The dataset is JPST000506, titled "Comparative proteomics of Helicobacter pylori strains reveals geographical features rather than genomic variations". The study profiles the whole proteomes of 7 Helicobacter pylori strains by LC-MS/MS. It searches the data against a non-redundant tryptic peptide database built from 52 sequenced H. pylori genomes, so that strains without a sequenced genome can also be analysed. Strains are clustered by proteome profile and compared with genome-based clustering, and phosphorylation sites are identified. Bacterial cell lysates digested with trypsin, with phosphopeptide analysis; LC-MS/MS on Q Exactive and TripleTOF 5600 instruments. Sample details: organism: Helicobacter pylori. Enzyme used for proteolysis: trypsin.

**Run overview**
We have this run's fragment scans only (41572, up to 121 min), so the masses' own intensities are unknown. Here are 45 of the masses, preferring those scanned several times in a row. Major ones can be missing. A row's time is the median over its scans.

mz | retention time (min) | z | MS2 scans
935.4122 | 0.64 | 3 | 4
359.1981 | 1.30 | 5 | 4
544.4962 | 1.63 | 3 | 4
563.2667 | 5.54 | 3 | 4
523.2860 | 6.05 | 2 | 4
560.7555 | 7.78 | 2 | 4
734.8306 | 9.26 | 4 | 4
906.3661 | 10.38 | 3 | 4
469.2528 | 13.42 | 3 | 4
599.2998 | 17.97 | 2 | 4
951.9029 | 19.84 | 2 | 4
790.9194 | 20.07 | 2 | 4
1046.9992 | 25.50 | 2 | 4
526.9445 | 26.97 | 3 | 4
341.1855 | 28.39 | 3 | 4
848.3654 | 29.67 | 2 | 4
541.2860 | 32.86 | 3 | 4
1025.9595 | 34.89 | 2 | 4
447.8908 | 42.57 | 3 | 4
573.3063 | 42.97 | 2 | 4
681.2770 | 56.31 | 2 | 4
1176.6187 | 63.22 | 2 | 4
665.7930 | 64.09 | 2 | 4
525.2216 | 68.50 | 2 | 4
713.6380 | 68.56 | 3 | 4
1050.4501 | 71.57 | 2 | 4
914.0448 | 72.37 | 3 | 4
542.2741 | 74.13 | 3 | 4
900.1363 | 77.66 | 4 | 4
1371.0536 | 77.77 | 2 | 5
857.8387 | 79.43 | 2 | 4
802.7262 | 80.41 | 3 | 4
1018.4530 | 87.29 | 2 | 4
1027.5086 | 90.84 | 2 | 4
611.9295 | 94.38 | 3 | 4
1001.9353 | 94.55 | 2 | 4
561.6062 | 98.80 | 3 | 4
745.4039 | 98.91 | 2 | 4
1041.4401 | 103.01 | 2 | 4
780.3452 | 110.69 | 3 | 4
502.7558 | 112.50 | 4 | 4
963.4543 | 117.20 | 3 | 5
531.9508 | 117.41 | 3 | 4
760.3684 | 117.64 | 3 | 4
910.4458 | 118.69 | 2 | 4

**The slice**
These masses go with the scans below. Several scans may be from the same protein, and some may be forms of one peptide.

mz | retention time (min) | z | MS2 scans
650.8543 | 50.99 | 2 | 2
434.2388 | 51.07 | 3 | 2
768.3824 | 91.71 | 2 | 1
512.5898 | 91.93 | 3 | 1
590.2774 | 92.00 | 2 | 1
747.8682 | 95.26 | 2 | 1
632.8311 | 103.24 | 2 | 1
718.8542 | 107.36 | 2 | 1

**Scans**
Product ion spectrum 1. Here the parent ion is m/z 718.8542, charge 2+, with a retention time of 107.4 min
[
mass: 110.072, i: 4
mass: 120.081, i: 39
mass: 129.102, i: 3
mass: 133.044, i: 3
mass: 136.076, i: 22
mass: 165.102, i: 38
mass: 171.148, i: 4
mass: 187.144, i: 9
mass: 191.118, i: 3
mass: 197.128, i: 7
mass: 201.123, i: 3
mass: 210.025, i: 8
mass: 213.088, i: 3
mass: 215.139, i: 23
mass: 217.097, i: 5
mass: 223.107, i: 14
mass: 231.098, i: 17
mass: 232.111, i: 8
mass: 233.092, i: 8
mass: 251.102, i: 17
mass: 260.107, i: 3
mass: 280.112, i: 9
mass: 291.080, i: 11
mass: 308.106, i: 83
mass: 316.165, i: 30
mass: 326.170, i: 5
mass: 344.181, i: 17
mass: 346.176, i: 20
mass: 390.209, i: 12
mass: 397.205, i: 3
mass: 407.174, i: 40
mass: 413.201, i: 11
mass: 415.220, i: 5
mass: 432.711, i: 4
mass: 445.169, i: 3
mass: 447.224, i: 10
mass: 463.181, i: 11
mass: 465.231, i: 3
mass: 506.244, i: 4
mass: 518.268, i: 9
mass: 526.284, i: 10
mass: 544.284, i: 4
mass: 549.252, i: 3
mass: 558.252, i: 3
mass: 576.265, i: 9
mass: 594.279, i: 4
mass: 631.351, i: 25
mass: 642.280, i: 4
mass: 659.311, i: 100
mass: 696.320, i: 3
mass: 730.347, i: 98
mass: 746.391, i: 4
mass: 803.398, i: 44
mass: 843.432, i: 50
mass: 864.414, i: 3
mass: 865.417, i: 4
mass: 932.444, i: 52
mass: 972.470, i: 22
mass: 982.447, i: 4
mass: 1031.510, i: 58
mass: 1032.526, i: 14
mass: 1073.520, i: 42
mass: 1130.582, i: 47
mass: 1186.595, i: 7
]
Fragment annotation: y6 659.311 | y7 +A 730.347 | y8 +I 843.432 | y9 +E 972.470 | y10 +T 1073.520 | y11 +I 1186.595 | b2 +YS 251.102 | b4 +IT 465.231 | b5 +E 594.279 | y6-NH3 642.280 | b2-H2O 233.092 | b3-H2O 346.176 | b4-H2O 447.224 | b5-H2O 576.265 | a2 223.107 | internal ITE-H2O 326.170 | internal ITE 344.181 | internal TEIA 415.220 | immonium Y 136.076
Peptide: YSITEIAPTNRGD (confidence 0.99)
From: Competence protein ComB (DD776_00615, A0A439BXP6)
Probable second peptide in the scan: FC[Carbamidomethyl]VVEGDLQTNR/2 at m/z 719.34, with b2 308.106 | y3 390.209 | b3 407.174 | b4 506.244 | y4 518.268 | y5 631.351 | y7 803.398 | y8 932.444 | y9 1031.510 | y10 1130.582

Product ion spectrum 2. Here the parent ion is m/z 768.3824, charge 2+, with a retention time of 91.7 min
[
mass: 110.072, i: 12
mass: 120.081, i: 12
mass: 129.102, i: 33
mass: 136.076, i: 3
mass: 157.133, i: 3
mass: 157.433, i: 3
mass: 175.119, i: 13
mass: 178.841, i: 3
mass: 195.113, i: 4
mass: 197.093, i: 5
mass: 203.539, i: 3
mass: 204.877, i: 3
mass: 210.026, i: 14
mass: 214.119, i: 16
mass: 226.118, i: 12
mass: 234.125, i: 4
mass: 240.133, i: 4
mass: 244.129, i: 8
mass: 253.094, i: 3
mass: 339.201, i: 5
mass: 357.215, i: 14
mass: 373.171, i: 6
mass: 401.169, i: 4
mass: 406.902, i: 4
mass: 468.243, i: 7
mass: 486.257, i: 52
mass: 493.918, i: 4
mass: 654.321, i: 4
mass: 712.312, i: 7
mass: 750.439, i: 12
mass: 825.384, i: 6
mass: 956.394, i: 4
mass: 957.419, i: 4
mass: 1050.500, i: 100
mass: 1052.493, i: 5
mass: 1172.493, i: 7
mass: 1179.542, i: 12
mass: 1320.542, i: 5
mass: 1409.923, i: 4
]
Fragment annotation: y1 +R 175.119 | y5 712.312 | y6 +L 825.384 | y8 +PQ 1050.500 | y9 +E 1179.542 | y10^2+ +K 654.321 | b3 +IDK 357.215 | b4 +E 486.257 | b3-H2O 339.201 | b4-H2O 468.243 | internal PQ 226.118 | internal DK 244.129 | internal DKE 373.171 | immonium F 120.081
Peptide: IDKEPQLTEFC[Carbamidomethyl]R (confidence 0.99)
From: Lipopolysaccharide biosynthesis protein (NCTC13094_00884, A0A377RRI9)

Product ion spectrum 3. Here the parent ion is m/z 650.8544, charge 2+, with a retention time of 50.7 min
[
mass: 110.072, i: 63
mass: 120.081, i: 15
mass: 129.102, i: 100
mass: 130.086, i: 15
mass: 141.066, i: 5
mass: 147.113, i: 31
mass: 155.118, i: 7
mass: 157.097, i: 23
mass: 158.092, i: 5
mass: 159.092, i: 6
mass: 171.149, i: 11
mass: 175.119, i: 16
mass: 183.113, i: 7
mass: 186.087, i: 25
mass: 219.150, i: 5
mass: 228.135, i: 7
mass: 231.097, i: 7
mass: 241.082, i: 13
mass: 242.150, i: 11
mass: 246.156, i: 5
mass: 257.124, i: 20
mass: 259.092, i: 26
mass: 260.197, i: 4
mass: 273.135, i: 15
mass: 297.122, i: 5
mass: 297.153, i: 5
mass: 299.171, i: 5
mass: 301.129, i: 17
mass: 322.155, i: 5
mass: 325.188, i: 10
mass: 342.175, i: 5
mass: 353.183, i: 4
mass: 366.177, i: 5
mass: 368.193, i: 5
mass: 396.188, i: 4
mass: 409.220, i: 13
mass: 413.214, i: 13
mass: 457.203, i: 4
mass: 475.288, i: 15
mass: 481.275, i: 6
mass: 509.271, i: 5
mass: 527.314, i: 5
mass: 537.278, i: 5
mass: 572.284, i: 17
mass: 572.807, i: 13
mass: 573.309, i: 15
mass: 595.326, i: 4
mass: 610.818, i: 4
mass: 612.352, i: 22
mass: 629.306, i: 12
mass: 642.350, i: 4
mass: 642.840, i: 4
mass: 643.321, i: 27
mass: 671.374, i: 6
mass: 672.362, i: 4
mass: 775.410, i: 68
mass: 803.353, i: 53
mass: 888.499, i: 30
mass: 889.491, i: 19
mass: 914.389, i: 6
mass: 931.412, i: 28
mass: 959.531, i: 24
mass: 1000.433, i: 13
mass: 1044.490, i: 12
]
Fragment annotation: y1 +K 147.113 | y2 +I 260.197 | y4 +NT 475.288 | y5 +H 612.352 | y6 +Y 775.410 | y7 +I 888.499 | y8 +A 959.531 | y10^2+ +AN 572.807 | b2 +GV 157.097 | b3 +A 228.135 | b4 +N 342.175 | b5 +A 413.214 | y1-NH3 130.086 | y5-NH3 595.326 | b5-NH3 396.188 | b6-NH3 509.271 | a2 129.102 | internal AN-CO 158.092 | internal AN 186.087 | internal ANA 257.124 | internal YH-CO 273.135 | internal NAI 299.171 | internal YH 301.129 | immonium H 110.072 | y10^2+ iso1 573.309
Peptide: GVANAIYHNTIK (confidence 0.99)
From: Lipopolysaccharide biosynthesis protein (NCTC13094_00884, A0A377RRI9)
Probable second peptide in the scan: EEIQC[Carbamidomethyl]AYYAR/2 at m/z 651.79, with y1 175.119 | y2 246.156 | b2 259.092 | y3 409.220 | y4 572.284 | y5 643.321 | y6 803.353 | y7 931.412 | y8 1044.490

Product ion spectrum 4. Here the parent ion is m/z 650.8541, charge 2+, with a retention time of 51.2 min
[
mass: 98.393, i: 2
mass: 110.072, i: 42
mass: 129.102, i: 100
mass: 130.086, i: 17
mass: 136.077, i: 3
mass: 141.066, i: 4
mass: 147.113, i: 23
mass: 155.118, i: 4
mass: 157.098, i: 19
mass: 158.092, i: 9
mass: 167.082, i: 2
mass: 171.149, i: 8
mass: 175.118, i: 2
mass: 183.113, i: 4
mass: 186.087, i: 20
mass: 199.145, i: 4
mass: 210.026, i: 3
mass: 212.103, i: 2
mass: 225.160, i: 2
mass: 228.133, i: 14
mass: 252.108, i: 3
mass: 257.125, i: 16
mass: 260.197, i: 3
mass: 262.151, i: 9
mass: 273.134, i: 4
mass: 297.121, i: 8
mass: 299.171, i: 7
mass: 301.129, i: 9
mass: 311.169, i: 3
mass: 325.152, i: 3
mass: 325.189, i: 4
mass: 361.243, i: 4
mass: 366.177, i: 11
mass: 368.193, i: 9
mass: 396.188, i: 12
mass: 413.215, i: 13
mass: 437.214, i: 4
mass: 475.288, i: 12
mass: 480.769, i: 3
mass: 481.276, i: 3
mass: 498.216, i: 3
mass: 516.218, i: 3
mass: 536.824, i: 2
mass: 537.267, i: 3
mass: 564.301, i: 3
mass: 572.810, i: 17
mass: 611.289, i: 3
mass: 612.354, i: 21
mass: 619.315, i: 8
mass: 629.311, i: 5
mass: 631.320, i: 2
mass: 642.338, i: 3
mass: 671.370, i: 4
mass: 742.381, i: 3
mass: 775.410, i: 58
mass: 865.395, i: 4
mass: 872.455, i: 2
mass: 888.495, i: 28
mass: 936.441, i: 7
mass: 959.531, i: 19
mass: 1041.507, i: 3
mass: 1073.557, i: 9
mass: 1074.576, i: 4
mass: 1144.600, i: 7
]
Same precursor as scan 3. Shared peaks include scan 3's b5, y1, y2, y4, y6, y7, y8 and y10^2+.
Fragment annotation: y1 +K 147.113 | y2 +I 260.197 | y3 +T 361.243 | y4 +N 475.288 | y6 +YH 775.410 | y7 +I 888.495 | y8 +A 959.531 | y10 +AN 1144.600 | y10^2+ 572.810 | b2 +GV 157.098 | b3 +A 228.133 | b5 +NA 413.215 | b10 1041.507 | y1-NH3 130.086 | y10-NH3^2+ 564.301 | b4-NH3 325.152 | b5-NH3 396.188 | a2 129.102 | parent-NH3^2+ 642.338 | internal AN-CO 158.092 | internal AN 186.087 | internal HN 252.108 | internal ANA 257.125 | internal YH-CO 273.134 | internal NAI 299.171 | internal YH 301.129 | internal YHNT 516.218 | immonium H 110.072 | immonium Y 136.077
Peptide: GVANAIYHNTIK (confidence 0.99)
From: Lipopolysaccharide biosynthesis protein (NCTC13094_00884, A0A377RRI9)

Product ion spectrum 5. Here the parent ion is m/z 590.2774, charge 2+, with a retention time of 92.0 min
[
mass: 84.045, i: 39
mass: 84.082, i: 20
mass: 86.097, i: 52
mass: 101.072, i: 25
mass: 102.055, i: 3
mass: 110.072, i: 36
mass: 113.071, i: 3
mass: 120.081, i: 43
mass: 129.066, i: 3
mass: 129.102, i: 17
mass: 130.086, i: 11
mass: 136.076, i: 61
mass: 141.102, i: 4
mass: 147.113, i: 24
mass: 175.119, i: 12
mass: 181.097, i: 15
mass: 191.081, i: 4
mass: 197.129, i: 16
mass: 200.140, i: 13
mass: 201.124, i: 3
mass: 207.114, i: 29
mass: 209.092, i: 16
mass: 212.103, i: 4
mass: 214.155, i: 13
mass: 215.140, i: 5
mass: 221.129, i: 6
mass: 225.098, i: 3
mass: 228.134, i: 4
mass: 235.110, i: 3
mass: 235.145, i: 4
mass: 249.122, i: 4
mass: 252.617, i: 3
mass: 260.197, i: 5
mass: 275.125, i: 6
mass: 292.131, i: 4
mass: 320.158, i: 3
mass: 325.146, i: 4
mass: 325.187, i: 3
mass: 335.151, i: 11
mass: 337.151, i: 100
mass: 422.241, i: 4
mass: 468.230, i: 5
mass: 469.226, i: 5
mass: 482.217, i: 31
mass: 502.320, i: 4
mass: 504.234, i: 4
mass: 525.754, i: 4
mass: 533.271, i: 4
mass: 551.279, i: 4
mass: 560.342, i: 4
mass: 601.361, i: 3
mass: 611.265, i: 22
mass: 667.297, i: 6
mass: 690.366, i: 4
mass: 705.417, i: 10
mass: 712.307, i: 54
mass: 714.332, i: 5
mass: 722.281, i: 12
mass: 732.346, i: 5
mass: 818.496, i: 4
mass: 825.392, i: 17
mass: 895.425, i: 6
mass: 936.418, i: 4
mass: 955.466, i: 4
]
Relative to scan 2, this peptide measures about 356.21 Da lighter. Shared peaks include scan 2's y1, y5 and y6.
Fragment annotation: y1 +R 175.119 | y2 +C[Carbamidomethyl] 335.151 | y3 +F 482.217 | y4 +E 611.265 | y5 +T 712.307 | y6 +L 825.392 | y8^2+ +PQ 525.754 | y7-NH3 936.418 | b2-H2O 209.092 | b3-H2O 337.151 | b5-H2O 551.279 | a1 102.055 | internal LT-H2O 197.129 | internal LT 215.140 | immonium E-H2O 84.045 | immonium L/I 86.097 | immonium Q 101.072 | immonium F 120.081
Peptide: EPQLTEFC[Carbamidomethyl]R (confidence 0.99)
From: Lipopolysaccharide biosynthesis protein (NCTC13094_00884, A0A377RRI9)

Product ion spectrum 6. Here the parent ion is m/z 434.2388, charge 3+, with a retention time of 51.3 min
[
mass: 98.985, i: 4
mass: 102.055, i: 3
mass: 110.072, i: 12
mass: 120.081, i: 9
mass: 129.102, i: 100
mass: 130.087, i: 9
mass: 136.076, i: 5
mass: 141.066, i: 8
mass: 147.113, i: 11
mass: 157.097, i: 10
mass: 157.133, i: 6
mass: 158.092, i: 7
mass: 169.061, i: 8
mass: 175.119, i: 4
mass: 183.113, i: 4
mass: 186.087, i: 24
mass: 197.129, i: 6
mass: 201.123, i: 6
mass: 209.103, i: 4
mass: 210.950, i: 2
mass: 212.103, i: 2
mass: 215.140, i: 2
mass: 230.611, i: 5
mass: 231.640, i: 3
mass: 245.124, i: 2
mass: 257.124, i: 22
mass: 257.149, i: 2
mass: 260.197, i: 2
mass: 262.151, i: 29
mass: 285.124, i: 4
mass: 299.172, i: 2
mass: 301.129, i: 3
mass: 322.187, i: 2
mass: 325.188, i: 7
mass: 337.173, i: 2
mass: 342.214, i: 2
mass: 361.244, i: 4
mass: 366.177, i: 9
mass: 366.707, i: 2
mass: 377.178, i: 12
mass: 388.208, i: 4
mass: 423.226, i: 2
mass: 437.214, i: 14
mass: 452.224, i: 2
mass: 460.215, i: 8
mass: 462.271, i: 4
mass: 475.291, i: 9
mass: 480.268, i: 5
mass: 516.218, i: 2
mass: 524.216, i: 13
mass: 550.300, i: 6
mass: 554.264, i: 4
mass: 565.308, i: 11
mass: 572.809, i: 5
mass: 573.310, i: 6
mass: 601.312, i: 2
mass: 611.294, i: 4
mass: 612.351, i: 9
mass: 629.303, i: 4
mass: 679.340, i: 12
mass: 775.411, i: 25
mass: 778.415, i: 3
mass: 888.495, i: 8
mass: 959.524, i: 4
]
The same neutral mass as scan 3, at another charge. Shared peaks include that scan's y1, y2, y4, y5, y6, y7, y8 and y10^2+.
Fragment annotation: y1 +K 147.113 | y2 +I 260.197 | y3 +T 361.244 | y4 +N 475.291 | y5 +H 612.351 | y6 +Y 775.411 | y6^2+ 388.208 | y7 +I 888.495 | y8 +A 959.524 | y8^2+ 480.268 | y10^2+ +AN 572.809 | b2 +GV 157.097 | y1-NH3 130.087 | a2 129.102 | internal AN-CO 158.092 | internal AN 186.087 | internal TI-H2O 197.129 | internal TI 215.140 | internal ANA 257.124 | internal NAI 299.172 | internal YH 301.129 | internal YHNT 516.218 | immonium H 110.072 | immonium Y 136.076 | y10^2+ iso1 573.310
Peptide: GVANAIYHNTIK (confidence 0.99)
From: Lipopolysaccharide biosynthesis protein (NCTC13094_00884, A0A377RRI9)
Probable second peptide in the scan: DIHALEVM[Oxidation]DSR/3 at m/z 434.54, with y1 175.119 | y2 262.151 | b3 366.177 | y3 377.178 | b4 437.214 | y4 524.216 | b5 550.300 | b6 679.340 | b7 778.415

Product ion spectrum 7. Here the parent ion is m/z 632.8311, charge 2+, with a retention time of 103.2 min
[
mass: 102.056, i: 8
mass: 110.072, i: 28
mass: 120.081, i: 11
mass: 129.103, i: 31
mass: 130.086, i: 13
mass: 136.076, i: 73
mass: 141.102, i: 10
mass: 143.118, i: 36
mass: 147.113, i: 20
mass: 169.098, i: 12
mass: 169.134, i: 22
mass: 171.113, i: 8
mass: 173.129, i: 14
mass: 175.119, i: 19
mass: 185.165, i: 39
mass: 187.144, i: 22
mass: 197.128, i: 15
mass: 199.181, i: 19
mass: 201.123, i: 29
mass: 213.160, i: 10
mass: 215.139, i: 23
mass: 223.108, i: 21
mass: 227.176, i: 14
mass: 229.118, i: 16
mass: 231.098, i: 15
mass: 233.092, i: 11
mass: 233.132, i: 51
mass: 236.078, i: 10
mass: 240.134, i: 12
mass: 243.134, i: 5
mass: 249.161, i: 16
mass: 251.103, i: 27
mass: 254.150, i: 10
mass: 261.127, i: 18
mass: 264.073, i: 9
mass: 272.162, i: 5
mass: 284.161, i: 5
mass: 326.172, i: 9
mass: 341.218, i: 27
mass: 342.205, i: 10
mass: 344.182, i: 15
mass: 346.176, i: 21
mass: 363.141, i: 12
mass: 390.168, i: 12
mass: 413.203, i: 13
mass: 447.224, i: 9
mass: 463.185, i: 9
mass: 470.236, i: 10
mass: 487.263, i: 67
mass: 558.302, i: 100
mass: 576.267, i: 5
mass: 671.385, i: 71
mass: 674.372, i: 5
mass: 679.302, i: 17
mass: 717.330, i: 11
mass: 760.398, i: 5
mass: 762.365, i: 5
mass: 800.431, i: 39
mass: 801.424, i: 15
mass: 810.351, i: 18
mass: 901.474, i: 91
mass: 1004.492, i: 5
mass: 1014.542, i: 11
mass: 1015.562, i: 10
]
Compared with scan 1, the neutral mass is about 172.05 Da lighter. Shared peaks include that scan's b2. Moved by the same mass: that scan's y6 to 487.263 (y4 here), y7 to 558.302 (y5 here), y8 to 671.385 (y6 here), y9 to 800.431 (y7 here), y10 to 901.474 (y8 here).
Fragment annotation: y1 +R 175.119 | y4 +PTN 487.263 | y5 +A 558.302 | y6 +I 671.385 | y7 +E 800.431 | y8 +T 901.474 | b2 +YS 251.103 | y4-NH3 470.236 | b2-H2O 233.092 | b3-H2O 346.176 | b4-H2O 447.224 | b5-H2O 576.267 | a2 223.108 | internal AP-CO 141.102 | internal AP 169.098 | internal SI-CO 173.129 | internal IT-CO 187.144 | internal IT-H2O 197.128 | internal SI 201.123 | internal IT 215.139 | internal TE 231.098 | internal EI 243.134 | internal ITE-H2O 326.172 | internal ITE 344.182 | immonium E 102.056 | immonium Y 136.076
Peptide: YSITEIAPTNR (confidence 0.99)
From: Competence protein ComB (DD776_00615, A0A439BXP6)

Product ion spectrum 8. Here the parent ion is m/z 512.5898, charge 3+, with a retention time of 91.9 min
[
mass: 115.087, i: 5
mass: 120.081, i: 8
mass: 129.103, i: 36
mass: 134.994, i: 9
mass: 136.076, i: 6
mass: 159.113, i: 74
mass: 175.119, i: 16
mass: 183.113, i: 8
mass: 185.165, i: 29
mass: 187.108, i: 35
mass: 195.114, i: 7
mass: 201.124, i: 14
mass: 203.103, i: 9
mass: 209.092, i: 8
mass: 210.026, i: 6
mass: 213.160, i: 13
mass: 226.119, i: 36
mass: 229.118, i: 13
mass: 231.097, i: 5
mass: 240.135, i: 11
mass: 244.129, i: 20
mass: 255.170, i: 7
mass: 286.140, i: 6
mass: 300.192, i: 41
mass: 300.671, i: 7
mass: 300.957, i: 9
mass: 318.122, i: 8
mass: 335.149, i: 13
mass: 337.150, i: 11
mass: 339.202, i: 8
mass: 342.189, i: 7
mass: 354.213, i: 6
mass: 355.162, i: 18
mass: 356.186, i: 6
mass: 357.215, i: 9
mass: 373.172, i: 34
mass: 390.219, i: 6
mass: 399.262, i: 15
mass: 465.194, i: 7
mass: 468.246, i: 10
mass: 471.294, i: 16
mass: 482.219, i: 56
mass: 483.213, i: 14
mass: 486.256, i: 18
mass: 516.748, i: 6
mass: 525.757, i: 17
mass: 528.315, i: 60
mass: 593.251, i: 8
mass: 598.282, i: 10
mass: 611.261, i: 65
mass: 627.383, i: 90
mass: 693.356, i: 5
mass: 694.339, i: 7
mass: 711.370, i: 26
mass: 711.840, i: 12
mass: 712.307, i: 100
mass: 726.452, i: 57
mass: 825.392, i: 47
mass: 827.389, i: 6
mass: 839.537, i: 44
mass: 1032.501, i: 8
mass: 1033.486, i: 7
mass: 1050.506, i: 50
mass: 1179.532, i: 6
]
Same neutral mass as scan 2, at another charge and at about the same time. Recurring here: scan 2's b3, b4, y1, y5, y6 and y8.
Fragment annotation: y1 +R 175.119 | y2 +C[Carbamidomethyl] 335.149 | y3 +F 482.219 | y4 +E 611.261 | y5 +T 712.307 | y6 +L 825.392 | y8 +PQ 1050.506 | y8^2+ 525.757 | y11^2+ +DKE 711.840 | b2 +ID 229.118 | b3 +K 357.215 | b4 +E 486.256 | b6 +PQ 711.370 | b6^2+ 356.186 | y2-NH3 318.122 | y3-NH3 465.194 | y4-H2O 593.251 | y8-H2O 1032.501 | y8-NH3 1033.486 | y8-H2O^2+ 516.748 | b3-H2O 339.202 | b4-H2O 468.246 | b6-H2O 693.356 | b6-NH3 694.339 | a2 201.124 | internal TE-CO 203.103 | internal PQ 226.119 | internal TE 231.097 | internal DK 244.129 | internal EPQ-H2O 337.150 | internal EPQ 355.162 | internal DKE 373.172 | immonium F 120.081
Peptide: IDKEPQLTEFC[Carbamidomethyl]R (confidence 0.99)
From: Lipopolysaccharide biosynthesis protein (NCTC13094_00884, A0A377RRI9)
Probable second peptide in the scan: SVIVVGPNLK/2 at m/z 513.32, with b2 187.108 | b3 300.192 | b4 399.262 | y4 471.294 | y5 528.315 | y6 627.383 | y7 726.452 | y8 839.537

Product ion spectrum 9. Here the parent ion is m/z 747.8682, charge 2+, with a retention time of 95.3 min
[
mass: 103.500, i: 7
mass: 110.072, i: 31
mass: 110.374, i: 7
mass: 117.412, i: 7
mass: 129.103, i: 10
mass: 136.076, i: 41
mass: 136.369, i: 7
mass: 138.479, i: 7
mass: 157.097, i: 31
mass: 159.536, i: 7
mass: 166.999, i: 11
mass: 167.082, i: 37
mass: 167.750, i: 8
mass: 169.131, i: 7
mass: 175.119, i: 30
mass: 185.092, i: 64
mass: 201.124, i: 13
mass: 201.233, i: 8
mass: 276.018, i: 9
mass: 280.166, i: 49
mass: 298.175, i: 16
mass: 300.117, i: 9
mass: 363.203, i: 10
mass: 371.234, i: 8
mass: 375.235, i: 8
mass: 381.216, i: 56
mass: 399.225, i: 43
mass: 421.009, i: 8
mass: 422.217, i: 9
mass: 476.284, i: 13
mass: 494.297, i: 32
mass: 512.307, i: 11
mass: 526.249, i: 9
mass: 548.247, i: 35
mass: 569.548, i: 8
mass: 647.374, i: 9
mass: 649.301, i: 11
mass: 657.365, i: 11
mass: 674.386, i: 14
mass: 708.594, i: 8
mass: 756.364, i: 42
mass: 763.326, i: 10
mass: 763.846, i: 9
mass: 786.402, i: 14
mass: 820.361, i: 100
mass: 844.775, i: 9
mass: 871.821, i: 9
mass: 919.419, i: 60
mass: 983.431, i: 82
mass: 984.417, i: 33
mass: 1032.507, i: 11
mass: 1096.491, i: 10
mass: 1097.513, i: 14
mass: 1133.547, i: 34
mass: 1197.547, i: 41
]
Fragment annotation: y1 +R 175.119 | y4 +PM[Oxidation]E 548.247 | y5 +T 649.301 | y6 +N 763.326 | y7 +G 820.361 | y8 +Y 983.431 | y9 +L 1096.491 | y10 +T 1197.547 | b2 +PS 185.092 | b3 +I 298.175 | b4 +T 399.225 | b5 +L 512.307 | y7-CH4SO 756.364 | y8-CH4SO 919.419 | y9-CH4SO 1032.507 | b2-H2O 167.082 | b3-H2O 280.166 | b4-H2O 381.216 | b5-H2O 494.297 | b6-H2O 657.365 | a2 157.097 | internal SI 201.124 | immonium Y 136.076
Peptide: PSITLYGNTPM[Oxidation]ER (confidence 0.99)
From: Lipopolysaccharide heptosyltransferase 1 (BB468_05305, A0A2A6TAP5)

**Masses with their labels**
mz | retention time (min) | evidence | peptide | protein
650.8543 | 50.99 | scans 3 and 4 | GVANAIYHNTIK | Lipopolysaccharide biosynthesis protein (A0A377RRI9)
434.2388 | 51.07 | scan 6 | GVANAIYHNTIK | Lipopolysaccharide biosynthesis protein (A0A377RRI9)
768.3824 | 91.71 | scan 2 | IDKEPQLTEFC[Carbamidomethyl]R | Lipopolysaccharide biosynthesis protein (A0A377RRI9)
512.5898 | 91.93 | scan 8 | IDKEPQLTEFC[Carbamidomethyl]R | Lipopolysaccharide biosynthesis protein (A0A377RRI9)
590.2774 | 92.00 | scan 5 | EPQLTEFC[Carbamidomethyl]R | Lipopolysaccharide biosynthesis protein (A0A377RRI9)
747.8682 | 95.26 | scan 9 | PSITLYGNTPM[Oxidation]ER | Lipopolysaccharide heptosyltransferase 1 (A0A2A6TAP5)
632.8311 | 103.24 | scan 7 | YSITEIAPTNR | Competence protein ComB (A0A439BXP6)
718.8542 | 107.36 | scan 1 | YSITEIAPTNRGD | Competence protein ComB (A0A439BXP6)

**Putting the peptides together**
- Scans 1 and 7: 2 peptides of Competence protein ComB (DD776_00615, A0A439BXP6). These scans cover residues 235-247 of its 247 residues.
- Scans 2, 3, 4, 5, 6 and 8: 3 peptides of Lipopolysaccharide biosynthesis protein (NCTC13094_00884, A0A377RRI9). These scans cover residues 191-202 and 228-239 of its 388 residues.